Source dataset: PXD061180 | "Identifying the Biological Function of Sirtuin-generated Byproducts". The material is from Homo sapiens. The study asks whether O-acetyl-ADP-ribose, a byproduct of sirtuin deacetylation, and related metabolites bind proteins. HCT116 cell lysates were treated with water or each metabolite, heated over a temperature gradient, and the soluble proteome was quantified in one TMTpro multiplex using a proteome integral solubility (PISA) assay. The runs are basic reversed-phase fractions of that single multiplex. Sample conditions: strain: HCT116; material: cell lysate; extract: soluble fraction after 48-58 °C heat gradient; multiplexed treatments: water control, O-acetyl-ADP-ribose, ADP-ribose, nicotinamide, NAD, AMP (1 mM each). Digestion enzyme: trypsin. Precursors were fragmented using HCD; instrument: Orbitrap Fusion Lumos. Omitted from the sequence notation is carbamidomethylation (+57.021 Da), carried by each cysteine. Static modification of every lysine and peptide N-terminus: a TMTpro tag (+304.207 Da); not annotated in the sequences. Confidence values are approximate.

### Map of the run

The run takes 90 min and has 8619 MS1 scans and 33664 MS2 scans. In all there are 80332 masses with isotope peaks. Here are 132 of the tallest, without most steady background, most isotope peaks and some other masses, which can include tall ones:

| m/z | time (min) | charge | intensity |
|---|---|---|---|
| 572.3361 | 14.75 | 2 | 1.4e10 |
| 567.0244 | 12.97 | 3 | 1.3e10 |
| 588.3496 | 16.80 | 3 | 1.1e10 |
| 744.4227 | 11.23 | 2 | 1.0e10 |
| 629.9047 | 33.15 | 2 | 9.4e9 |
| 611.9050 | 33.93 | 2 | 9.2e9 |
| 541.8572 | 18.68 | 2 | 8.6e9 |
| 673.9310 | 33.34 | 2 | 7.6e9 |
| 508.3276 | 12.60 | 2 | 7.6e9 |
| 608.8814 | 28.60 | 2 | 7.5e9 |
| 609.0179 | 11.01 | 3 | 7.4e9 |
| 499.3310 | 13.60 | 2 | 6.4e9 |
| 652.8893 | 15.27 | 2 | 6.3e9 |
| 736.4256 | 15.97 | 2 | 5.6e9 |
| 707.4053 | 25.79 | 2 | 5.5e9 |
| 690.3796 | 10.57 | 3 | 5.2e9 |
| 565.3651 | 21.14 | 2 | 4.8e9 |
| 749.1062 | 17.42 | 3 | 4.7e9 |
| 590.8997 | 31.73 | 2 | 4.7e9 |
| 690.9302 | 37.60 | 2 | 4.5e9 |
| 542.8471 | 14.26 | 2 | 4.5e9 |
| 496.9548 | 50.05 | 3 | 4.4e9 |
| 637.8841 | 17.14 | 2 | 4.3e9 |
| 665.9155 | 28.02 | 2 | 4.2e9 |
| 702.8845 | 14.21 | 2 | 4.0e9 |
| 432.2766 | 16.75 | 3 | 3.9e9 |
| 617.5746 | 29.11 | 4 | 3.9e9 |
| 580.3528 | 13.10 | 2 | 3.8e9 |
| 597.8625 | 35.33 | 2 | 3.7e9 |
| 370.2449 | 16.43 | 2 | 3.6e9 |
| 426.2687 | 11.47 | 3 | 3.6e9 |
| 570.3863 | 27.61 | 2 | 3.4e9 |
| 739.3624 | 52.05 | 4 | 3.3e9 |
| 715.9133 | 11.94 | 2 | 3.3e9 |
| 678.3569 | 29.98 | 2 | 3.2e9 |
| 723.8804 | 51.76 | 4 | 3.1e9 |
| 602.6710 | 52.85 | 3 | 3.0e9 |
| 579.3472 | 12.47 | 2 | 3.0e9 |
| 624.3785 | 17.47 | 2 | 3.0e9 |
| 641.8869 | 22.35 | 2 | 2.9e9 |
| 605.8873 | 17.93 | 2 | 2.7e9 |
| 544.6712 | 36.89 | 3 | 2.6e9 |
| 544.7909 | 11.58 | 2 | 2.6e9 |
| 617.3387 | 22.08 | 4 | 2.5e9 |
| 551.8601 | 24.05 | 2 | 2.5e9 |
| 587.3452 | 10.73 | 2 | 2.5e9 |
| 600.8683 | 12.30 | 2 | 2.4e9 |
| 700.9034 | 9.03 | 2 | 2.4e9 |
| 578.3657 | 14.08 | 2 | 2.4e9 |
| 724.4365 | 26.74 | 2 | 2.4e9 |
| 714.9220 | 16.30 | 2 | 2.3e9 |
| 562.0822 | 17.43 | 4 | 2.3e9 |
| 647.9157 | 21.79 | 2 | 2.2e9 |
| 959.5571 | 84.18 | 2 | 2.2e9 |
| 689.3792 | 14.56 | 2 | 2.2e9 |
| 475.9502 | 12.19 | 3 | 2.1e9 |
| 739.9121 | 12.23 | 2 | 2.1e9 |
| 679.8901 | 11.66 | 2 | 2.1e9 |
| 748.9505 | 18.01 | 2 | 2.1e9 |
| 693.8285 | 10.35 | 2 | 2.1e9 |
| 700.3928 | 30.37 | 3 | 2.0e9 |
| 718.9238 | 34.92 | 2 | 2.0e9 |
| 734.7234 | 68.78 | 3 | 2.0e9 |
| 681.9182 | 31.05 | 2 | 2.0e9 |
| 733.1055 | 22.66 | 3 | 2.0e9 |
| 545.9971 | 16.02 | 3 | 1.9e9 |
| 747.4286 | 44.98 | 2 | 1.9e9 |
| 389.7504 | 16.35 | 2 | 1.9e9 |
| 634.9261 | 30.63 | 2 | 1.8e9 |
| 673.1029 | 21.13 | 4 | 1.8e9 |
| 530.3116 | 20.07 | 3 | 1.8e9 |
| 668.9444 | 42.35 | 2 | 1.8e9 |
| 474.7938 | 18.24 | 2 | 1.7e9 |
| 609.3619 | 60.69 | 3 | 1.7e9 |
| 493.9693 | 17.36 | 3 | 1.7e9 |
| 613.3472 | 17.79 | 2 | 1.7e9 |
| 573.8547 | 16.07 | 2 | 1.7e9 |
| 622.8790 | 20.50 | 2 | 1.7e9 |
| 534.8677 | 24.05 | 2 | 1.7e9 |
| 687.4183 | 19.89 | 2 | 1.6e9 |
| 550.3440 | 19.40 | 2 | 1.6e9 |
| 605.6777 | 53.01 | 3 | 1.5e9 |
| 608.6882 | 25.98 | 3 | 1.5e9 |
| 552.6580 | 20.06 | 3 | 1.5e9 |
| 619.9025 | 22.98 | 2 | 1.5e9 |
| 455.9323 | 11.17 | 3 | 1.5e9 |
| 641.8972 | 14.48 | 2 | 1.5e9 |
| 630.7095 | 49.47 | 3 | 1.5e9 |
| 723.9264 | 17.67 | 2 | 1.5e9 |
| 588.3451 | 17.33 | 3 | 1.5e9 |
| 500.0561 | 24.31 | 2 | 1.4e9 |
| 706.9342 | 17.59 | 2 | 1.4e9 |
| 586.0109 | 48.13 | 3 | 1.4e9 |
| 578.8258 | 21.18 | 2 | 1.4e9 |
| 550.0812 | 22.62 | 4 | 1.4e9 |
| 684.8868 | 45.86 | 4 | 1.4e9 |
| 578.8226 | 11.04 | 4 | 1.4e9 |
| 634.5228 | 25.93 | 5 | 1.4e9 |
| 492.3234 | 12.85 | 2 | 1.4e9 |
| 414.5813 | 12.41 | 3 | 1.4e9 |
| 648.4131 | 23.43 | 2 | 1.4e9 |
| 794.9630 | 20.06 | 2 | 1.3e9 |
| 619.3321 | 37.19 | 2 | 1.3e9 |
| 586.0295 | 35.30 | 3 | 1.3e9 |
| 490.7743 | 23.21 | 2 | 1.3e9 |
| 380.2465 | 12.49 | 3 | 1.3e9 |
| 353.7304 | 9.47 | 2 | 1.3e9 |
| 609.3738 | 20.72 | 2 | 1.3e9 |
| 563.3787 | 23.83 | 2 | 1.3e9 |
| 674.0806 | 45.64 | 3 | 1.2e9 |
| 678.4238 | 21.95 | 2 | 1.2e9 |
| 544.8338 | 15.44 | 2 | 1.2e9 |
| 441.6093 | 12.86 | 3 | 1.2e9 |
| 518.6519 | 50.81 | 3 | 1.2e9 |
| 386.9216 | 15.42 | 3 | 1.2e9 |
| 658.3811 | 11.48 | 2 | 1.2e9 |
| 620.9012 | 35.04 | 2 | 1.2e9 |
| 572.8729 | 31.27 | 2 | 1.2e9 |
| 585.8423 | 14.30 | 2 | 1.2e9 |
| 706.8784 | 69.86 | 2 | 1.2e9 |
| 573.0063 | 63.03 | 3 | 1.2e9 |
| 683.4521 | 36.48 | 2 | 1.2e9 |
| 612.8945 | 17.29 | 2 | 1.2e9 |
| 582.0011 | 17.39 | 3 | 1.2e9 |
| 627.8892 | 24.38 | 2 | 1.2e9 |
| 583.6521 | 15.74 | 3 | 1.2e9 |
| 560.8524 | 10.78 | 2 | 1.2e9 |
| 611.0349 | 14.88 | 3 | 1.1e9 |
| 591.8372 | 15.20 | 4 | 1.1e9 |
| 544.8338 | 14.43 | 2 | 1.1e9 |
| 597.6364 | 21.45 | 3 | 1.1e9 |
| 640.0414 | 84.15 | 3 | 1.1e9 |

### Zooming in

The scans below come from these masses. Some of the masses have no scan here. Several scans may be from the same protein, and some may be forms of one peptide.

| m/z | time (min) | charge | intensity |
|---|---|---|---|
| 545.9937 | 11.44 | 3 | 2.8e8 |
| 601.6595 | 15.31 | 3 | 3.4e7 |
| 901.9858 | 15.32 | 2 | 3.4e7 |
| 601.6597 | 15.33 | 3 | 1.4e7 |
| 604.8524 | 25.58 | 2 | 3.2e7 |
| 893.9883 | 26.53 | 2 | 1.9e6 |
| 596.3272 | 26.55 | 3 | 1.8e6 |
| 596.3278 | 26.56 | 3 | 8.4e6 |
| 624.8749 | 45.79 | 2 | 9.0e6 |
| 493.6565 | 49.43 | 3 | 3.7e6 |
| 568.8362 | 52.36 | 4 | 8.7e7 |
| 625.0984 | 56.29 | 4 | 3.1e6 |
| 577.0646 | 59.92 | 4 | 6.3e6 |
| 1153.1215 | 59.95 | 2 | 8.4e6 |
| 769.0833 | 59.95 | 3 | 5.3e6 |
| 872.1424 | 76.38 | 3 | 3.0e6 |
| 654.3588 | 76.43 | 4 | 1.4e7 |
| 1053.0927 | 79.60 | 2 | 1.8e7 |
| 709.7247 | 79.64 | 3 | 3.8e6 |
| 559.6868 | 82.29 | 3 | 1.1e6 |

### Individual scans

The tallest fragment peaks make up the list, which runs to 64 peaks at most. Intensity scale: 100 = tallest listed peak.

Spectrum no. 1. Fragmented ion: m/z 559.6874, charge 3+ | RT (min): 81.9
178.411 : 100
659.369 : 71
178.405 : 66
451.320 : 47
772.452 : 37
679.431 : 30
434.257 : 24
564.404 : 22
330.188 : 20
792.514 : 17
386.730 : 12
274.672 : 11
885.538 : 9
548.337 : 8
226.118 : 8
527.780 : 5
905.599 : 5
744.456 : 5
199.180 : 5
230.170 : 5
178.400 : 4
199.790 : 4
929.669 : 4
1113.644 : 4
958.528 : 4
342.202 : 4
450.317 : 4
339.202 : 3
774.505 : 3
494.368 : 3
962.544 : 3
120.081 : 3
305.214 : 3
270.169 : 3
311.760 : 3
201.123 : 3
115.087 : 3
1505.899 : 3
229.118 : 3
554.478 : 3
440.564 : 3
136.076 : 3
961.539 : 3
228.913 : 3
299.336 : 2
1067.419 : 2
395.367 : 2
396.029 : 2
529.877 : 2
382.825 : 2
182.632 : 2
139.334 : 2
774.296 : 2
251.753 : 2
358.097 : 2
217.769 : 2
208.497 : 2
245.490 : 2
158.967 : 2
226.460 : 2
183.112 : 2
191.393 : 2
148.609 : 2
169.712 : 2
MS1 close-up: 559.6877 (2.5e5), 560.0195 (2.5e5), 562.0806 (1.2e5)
Peak annotations:
- 451.320: y1+
- 564.404: y2+
- 679.431: y3+
- 792.514: y4+
- 905.599: y5+
- 434.257: b1+
- 659.369: b3+
- 772.452: b4+
- 885.538: b5+
- 1113.644: b7+
- 774.505: y4-H2O+
- 744.456: a4+
- 201.123: int. LD-CO
- 226.118: int. PQ
- 229.118: int. LD
- 339.202: int. PQL
- 342.202: int. LLD
- 305.214: whole tag
Best match: EPQLLLDIK (prob. 0.99)

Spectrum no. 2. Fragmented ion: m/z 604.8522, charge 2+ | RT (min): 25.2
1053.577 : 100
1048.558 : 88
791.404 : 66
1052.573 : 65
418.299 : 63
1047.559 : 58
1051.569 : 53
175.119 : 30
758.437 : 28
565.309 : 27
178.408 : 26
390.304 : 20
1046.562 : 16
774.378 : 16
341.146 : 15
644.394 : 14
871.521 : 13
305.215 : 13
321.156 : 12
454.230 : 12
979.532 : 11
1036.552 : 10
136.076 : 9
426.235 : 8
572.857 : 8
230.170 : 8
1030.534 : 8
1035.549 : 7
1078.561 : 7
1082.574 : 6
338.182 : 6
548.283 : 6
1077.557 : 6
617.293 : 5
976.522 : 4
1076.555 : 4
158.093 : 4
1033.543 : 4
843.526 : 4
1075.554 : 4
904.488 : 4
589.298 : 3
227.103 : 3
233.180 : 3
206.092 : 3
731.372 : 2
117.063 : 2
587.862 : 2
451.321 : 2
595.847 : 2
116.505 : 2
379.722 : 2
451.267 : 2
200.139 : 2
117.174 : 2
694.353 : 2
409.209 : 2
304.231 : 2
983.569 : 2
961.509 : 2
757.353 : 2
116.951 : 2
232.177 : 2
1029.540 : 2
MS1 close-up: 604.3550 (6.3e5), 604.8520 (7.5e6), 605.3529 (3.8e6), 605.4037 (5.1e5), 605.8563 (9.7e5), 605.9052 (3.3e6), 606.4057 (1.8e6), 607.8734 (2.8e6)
Peak annotations:
- 175.119: y1+
- 338.182: y2+
- 451.267: y3+
- 565.309: y4+
- 694.353: y5+
- 791.404: y6+
- 418.299: b1+
- 644.394: b3+
- 758.437: b4+
- 871.521: b5+
- 158.093: y1-NH3+
- 321.156: y2-NH3+
- 548.283: y4-NH3+
- 774.378: y6-NH3+
- 390.304: a1+
- 843.526: a5+
- 595.847: prec-H2O++
- 341.146: int. PEN
- 454.230: int. PENI
- 617.293: int. PENIY
- 136.076: immonium Y
- 305.215: whole tag
Best match: IPENIYR (prob. 0.99)

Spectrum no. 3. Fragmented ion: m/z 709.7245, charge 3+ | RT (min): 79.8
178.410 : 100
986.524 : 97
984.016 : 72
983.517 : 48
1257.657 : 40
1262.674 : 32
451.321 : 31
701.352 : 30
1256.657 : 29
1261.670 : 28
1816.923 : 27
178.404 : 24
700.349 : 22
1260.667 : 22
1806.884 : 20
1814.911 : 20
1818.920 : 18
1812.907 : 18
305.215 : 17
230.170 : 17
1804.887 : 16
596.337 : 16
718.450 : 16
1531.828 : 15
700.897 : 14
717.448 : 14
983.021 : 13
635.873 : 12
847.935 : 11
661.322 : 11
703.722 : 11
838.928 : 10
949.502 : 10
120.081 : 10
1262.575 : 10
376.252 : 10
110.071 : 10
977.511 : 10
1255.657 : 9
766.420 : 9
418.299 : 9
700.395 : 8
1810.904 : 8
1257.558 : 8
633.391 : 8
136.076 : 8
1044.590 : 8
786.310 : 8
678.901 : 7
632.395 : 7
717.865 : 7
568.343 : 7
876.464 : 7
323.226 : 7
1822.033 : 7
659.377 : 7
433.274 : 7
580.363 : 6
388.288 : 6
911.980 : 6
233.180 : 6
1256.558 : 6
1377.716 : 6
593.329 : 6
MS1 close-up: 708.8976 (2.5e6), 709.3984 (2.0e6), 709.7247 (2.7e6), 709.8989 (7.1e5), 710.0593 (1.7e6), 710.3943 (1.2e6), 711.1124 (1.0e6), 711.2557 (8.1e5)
Peak annotations:
- 451.321: y1+
- 580.363: y2+
- 1044.590: y6+
- 1531.828: y10+
- 766.420: y10++
- 876.464: y12++
- 376.252: b1+
- 433.274: b2+
- 596.337: b3+
- 568.343: a3+
- 703.722: prec-H2O+++
- 136.076: immonium Y
- 305.215: whole tag
Best match: AGYPQYVSEILEK with a sodium ion in place of a proton (+21.982 Da) (unlocalised) (prob. 0.40)

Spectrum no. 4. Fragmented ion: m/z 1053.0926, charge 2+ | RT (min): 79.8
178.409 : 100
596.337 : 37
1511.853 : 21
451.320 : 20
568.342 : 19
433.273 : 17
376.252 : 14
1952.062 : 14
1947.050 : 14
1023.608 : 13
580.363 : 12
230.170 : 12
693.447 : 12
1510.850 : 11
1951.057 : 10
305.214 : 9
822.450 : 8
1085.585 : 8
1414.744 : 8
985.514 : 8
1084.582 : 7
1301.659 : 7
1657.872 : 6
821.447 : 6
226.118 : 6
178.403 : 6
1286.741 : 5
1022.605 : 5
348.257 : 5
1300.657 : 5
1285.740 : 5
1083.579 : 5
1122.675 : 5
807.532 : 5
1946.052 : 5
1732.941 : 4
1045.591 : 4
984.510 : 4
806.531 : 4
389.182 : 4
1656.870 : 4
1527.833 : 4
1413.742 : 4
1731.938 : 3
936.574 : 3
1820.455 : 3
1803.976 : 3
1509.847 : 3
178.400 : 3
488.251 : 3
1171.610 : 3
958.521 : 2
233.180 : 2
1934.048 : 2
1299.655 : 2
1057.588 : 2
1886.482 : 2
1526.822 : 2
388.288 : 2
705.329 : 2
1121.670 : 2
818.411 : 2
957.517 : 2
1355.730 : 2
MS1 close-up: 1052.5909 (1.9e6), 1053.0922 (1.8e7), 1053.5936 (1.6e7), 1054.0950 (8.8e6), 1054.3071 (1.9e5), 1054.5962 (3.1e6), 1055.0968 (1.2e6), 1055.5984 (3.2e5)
Peak annotations:
- 451.320: y1+
- 580.363: y2+
- 693.447: y3+
- 806.531: y4+
- 1022.605: y6+
- 1121.670: y7+
- 1509.847: y10+
- 376.252: b1+
- 433.273: b2+
- 596.337: b3+
- 821.447: b5+
- 984.510: b6+
- 1083.579: b7+
- 1299.655: b9+
- 348.257: a1+
- 568.342: a3+
- 389.182: int. YPQ
- 488.251: int. PQYV
- 305.214: whole tag
Best match: AGYPQYVSEILEK (prob. 0.99)

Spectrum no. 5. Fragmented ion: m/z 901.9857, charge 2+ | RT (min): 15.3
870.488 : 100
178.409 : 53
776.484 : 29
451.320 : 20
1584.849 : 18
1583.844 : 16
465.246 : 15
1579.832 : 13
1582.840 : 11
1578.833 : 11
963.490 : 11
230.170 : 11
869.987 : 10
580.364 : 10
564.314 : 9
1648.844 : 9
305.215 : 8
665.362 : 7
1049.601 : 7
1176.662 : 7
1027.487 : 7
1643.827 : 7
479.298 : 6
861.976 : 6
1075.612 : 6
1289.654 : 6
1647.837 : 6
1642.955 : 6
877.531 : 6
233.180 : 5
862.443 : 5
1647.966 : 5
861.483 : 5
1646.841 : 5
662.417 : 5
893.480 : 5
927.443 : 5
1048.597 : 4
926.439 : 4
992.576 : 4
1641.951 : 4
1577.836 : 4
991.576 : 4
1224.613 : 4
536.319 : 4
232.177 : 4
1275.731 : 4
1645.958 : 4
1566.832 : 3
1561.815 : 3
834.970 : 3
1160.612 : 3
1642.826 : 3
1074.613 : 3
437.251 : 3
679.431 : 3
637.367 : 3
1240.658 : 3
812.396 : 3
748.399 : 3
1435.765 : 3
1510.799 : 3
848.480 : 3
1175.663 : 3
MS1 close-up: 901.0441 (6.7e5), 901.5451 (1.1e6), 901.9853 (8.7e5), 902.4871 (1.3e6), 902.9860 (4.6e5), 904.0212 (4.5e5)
Peak annotations:
- 451.320: y1+
- 580.364: y2+
- 679.431: y3+
- 776.484: y4+
- 877.531: y5+
- 991.576: y6+
- 465.246: b1+
- 564.314: b2+
- 665.362: b3+
- 812.396: b4+
- 926.439: b5+
- 1027.487: b6+
- 1074.613: y7-CH4SO+
- 1175.663: y8-CH4SO+
- 748.399: b4-CH4SO+
- 862.443: b5-CH4SO+
- 963.490: b6-CH4SO+
- 437.251: a1+
- 536.319: a2+
- 637.367: a3+
- 869.987: prec-CH4SO++
- 893.480: prec-NH3++
- 305.215: whole tag
- 927.443: b5+ isotope
- 992.576: y6+ isotope
Best match: CVTM[Oxidation]NTPVEK (prob. 0.99)

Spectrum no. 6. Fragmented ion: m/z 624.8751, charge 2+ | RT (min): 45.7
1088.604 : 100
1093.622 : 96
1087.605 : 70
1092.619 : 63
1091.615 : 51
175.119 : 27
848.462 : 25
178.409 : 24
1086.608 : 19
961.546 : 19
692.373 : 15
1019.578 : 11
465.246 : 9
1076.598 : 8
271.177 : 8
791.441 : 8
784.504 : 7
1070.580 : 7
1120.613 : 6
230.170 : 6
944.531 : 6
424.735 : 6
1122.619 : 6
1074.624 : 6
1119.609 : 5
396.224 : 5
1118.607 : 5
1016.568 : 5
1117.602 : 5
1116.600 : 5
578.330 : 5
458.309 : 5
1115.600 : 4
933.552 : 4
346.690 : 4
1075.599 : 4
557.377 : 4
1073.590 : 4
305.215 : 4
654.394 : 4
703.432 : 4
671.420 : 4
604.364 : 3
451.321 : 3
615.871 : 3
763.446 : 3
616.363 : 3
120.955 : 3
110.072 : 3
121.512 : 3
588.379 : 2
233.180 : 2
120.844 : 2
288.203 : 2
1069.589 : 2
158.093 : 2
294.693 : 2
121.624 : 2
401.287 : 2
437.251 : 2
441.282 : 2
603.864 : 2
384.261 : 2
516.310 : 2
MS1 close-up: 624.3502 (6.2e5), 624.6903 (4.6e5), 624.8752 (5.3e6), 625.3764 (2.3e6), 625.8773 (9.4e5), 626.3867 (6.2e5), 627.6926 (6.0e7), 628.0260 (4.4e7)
Peak annotations:
- 175.119: y1+
- 288.203: y2+
- 401.287: y3+
- 458.309: y4+
- 557.377: y5+
- 671.420: y6+
- 784.504: y7+
- 465.246: b1+
- 578.330: b2+
- 692.373: b3+
- 791.441: b4+
- 848.462: b5+
- 961.546: b6+
- 1074.624: b7+
- 158.093: y1-NH3+
- 271.177: y2-NH3+
- 384.261: y3-NH3+
- 441.282: y4-NH3+
- 654.394: y6-NH3+
- 437.251: a1+
- 763.446: a4+
- 933.552: a6+
- 615.871: prec-H2O++
- 616.363: prec-NH3++
- 305.215: whole tag
Best match: CLNVGLIR (prob. 0.99)

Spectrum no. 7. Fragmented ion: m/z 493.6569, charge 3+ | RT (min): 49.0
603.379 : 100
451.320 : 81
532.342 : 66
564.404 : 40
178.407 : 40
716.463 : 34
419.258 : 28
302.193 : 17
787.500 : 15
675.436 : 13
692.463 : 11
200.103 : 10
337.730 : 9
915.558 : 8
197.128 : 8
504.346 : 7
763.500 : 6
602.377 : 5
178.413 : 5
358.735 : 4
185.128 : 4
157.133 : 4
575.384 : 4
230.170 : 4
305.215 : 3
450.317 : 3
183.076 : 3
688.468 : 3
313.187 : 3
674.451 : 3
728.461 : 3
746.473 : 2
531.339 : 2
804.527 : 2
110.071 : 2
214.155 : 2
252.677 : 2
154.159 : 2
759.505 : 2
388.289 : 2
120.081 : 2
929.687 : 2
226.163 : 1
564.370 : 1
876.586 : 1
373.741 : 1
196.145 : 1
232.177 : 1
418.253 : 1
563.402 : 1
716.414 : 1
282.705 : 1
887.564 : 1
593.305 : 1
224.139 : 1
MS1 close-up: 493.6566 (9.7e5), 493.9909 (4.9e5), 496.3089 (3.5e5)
Peak annotations:
- 451.320: y1+
- 226.163: y1++
- 564.404: y2+
- 282.705: y2++
- 692.463: y3+
- 763.500: y4+
- 876.586: y5+
- 419.258: b1+
- 532.342: b2+
- 603.379: b3+
- 716.463: b4+
- 787.500: b5+
- 915.558: b6+
- 674.451: y3-H2O+
- 675.436: y3-NH3+
- 746.473: y4-NH3+
- 373.741: y4-NH3++
- 504.346: a2+
- 575.384: a3+
- 688.468: a4+
- 759.505: a5+
- 887.564: a6+
- 157.133: int. IA-CO
- 185.128: int. IA
- 200.103: int. AQ
- 313.187: int. LAQ
- 305.215: whole tag
Best match: NIALAQIK (prob. 0.99)

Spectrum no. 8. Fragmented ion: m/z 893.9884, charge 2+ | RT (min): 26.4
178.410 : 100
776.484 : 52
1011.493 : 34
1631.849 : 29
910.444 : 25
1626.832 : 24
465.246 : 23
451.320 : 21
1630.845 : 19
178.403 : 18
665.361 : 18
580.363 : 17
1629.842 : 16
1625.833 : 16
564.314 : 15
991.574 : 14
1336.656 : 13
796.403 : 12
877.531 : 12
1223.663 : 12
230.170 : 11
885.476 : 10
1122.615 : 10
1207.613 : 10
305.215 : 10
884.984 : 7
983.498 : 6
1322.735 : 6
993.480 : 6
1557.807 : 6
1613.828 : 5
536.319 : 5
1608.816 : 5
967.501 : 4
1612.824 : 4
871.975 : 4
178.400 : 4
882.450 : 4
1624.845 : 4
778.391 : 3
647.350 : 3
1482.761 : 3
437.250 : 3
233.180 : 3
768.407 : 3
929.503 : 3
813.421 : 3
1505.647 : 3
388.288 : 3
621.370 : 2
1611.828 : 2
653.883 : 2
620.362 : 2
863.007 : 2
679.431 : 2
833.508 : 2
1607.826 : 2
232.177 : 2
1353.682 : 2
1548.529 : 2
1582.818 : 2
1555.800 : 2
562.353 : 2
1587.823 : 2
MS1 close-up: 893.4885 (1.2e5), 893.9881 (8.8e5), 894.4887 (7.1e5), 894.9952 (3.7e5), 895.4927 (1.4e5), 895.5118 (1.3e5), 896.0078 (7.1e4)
Against scan 5, the neutral mass is about 15.99 Da lighter. Shared peaks include that scan's b2+, b3+, y1+, y2+, y3+, y4+, y5+ and y6+. Moved by the same mass: scan 5's b4+ to 796.403, b5+ to 910.444, b6+ to 1011.493.
Peak annotations:
- 451.320: y1+
- 580.363: y2+
- 679.431: y3+
- 776.484: y4+
- 877.531: y5+
- 991.574: y6+
- 1122.615: y7+
- 1223.663: y8+
- 1322.735: y9+
- 465.246: b1+
- 564.314: b2+
- 665.361: b3+
- 796.403: b4+
- 910.444: b5+
- 1011.493: b6+
- 1207.613: b8+
- 1336.656: b9+
- 562.353: y2-H2O+
- 647.350: b3-H2O+
- 778.391: b4-H2O+
- 993.480: b6-H2O+
- 437.250: a1+
- 536.319: a2+
- 768.407: a4+
- 882.450: a5+
- 983.498: a6+
- 884.984: prec-H2O++
- 885.476: prec-NH3++
- 305.215: whole tag
Best match: CVTMNTPVEK (prob. 0.99)

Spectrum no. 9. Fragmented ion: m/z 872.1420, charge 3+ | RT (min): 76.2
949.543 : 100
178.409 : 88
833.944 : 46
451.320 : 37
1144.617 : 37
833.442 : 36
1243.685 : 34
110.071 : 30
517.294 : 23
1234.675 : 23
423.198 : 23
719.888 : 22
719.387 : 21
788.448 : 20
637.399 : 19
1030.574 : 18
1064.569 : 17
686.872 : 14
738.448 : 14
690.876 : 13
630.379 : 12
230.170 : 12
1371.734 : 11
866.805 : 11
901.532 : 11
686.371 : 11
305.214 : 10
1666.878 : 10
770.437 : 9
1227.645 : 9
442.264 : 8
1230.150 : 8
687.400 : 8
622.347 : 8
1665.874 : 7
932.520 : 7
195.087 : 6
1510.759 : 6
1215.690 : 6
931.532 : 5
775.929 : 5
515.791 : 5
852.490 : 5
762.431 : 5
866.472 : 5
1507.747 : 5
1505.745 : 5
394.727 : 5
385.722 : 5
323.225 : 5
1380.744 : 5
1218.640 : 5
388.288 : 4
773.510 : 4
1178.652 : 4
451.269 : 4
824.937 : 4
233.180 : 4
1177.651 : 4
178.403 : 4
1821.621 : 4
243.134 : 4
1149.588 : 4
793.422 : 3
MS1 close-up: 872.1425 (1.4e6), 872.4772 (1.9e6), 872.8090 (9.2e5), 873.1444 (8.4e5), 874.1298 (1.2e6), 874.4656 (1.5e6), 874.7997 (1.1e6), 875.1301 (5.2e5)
Peak annotations:
- 451.320: y1+
- 637.399: y2+
- 738.448: y3+
- 852.490: y4+
- 949.543: y5+
- 1064.569: y6+
- 1177.651: y7+
- 1234.675: y8+
- 1371.734: y9+
- 686.371: y9++
- 517.294: b2+
- 630.379: b3+
- 687.400: b4+
- 788.448: b5+
- 901.532: b6+
- 1030.574: b7+
- 1144.617: b8+
- 1243.685: b9+
- 1380.744: b10+
- 690.876: b10++
- 719.387: b11++
- 775.929: b12++
- 1665.874: b13+
- 833.442: b13++
- 931.532: y5-H2O+
- 932.520: y5-NH3+
- 770.437: b5-H2O+
- 824.937: b13-NH3++
- 1215.690: a9+
- 866.472: prec-NH3+++
- 195.087: int. HG
- 243.134: int. LE
- 423.198: int. HGLD
- 110.071: immonium H
- 305.214: whole tag
- 686.872: y9++ isotope
- 719.888: b11++ isotope
- 833.944: b13++ isotope
- 866.805: prec-NH3+++ isotope
- 1178.652: y7+ isotope
- 1666.878: b13+ isotope
Best match: PDLGTLENVHGLDPNTWK (prob. 0.99)

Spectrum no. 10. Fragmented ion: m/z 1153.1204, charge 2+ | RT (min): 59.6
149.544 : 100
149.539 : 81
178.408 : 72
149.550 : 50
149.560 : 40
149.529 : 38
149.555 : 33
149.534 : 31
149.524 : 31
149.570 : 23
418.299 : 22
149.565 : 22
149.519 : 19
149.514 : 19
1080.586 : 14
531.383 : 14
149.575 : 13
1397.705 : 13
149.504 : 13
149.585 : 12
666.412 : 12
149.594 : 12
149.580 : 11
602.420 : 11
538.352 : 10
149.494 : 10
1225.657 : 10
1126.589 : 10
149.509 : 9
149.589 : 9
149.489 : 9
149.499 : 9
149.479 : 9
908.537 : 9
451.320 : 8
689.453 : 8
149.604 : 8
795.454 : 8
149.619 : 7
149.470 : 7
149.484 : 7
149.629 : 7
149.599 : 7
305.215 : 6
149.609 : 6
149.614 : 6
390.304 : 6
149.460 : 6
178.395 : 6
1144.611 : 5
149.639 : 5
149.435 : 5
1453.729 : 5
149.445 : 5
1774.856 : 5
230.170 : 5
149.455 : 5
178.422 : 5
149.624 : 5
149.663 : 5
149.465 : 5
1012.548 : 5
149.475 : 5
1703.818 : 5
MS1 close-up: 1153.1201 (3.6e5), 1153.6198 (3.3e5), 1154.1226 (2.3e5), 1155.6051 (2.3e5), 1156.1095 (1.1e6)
Peak annotations:
- 451.320: y1+
- 538.352: y2+
- 666.412: y4+
- 795.454: y5+
- 908.537: y6+
- 1080.586: y8+
- 1453.729: y11+
- 1703.818: y13+
- 1774.856: y14+
- 418.299: b1+
- 531.383: b2+
- 602.420: b3+
- 689.453: b4+
- 1012.548: b6+
- 1126.589: b7+
- 1225.657: b8+
- 1397.705: b10+
- 390.304: a1+
- 1144.611: prec-NH3++
- 305.215: whole tag
Best match: LIASYCNVGDIEGASK (prob. 0.99)

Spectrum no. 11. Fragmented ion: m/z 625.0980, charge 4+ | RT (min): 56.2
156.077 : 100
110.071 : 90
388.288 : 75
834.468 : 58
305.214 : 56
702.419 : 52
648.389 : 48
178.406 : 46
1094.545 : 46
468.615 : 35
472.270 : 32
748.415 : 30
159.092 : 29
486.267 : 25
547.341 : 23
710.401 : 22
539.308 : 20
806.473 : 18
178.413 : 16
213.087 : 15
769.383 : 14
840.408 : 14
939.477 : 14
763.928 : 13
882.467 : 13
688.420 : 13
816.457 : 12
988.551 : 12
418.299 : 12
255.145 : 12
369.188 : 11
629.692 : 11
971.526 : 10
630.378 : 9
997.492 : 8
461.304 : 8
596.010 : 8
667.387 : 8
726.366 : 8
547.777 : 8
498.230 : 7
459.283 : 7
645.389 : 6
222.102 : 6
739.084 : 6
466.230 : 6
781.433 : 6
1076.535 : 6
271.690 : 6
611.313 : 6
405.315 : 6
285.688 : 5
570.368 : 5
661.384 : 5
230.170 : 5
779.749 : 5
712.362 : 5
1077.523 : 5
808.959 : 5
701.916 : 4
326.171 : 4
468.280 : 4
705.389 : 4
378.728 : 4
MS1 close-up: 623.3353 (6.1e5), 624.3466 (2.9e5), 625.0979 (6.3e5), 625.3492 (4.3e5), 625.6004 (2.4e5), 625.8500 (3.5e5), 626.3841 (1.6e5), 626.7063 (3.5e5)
Peak annotations:
- 156.077: y1+
- 255.145: y2+
- 369.188: y3+
- 498.230: y4+
- 611.313: y5+
- 712.362: y6+
- 769.383: y7+
- 882.467: y8+
- 997.492: y9+
- 1094.545: y10+
- 547.777: y10++
- 763.928: y11++
- 418.299: b1+
- 547.341: b2+
- 648.389: b3+
- 834.468: b4+
- 971.526: b5+
- 486.267: b5++
- 702.419: b6++
- 468.615: b6+++
- 539.308: b8+++
- 596.010: b10+++
- 629.692: b11+++
- 667.387: b12+++
- 710.401: b13+++
- 748.415: b14+++
- 781.433: b15+++
- 1076.535: y10-H2O+
- 1077.523: y10-NH3+
- 630.378: b3-H2O+
- 816.457: b4-H2O+
- 806.473: a4+
- 213.087: int. PD
- 326.171: int. PDL
- 570.368: int. HK
- 645.389: int. KPD
- 110.071: immonium H
- 159.092: immonium W
- 305.214: whole tag
Best match: IETWHKPDLGTLENVH (prob. 0.99)

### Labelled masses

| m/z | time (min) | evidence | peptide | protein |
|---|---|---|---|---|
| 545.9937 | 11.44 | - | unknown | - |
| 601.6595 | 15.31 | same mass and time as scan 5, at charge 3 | CVTM[Oxidation]NTPVEK | LRPPRC |
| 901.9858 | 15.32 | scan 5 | CVTM[Oxidation]NTPVEK | LRPPRC |
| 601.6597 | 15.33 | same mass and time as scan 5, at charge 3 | CVTM[Oxidation]NTPVEK | LRPPRC |
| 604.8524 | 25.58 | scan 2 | IPENIYR | LRPPRC |
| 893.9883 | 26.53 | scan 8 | CVTMNTPVEK | LRPPRC |
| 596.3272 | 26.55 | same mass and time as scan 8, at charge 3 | CVTMNTPVEK | LRPPRC |
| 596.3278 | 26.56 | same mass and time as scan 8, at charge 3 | CVTMNTPVEK | LRPPRC |
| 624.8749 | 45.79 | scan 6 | CLNVGLIR | IRAK4 |
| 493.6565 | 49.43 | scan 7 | NIALAQIK | LRPPRC |
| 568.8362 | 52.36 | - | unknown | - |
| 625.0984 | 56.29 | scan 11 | IETWHKPDLGTLENVH | PITPNB |
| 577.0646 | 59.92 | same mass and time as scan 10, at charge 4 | LIASYCNVGDIEGASK | LRPPRC |
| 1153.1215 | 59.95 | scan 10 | LIASYCNVGDIEGASK | LRPPRC |
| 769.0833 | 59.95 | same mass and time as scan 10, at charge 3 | LIASYCNVGDIEGASK | LRPPRC |
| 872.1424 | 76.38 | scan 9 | PDLGTLENVHGLDPNTWK | PITPNB |
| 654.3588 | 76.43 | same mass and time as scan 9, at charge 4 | PDLGTLENVHGLDPNTWK | PITPNB |
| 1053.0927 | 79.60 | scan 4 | AGYPQYVSEILEK | LRPPRC |
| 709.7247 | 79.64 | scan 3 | AGYPQYVSEILEK and a sodium ion in place of a proton (+21.982 Da), position not fixed by the fragments (only a guess) | LRPPRC, if the peptide is right |
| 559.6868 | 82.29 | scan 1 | EPQLLLDIK | IRAK4 |

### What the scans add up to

- Scans 1 and 6: 2 peptides of Interleukin-1 receptor-associated kinase 4 (IRAK4, Q9NWZ3). These scans cover residues 13-20 and 392-400 of its 460 residues.
- Scans 2, 4, 5, 7, 8 and 10: 5 peptides of Leucine-rich PPR motif-containing protein, mitochondrial (LRPPRC, P42704). These scans cover residues 203-218, 315-327, 380-389, 618-624 and 1182-1189 of its 1394 residues. Scan 3 may belong here too.
- Scans 9 and 11: 2 peptides of Phosphatidylinositol transfer protein beta isoform (PITPNB, P48739). These scans cover residues 111-134 of its 271 residues.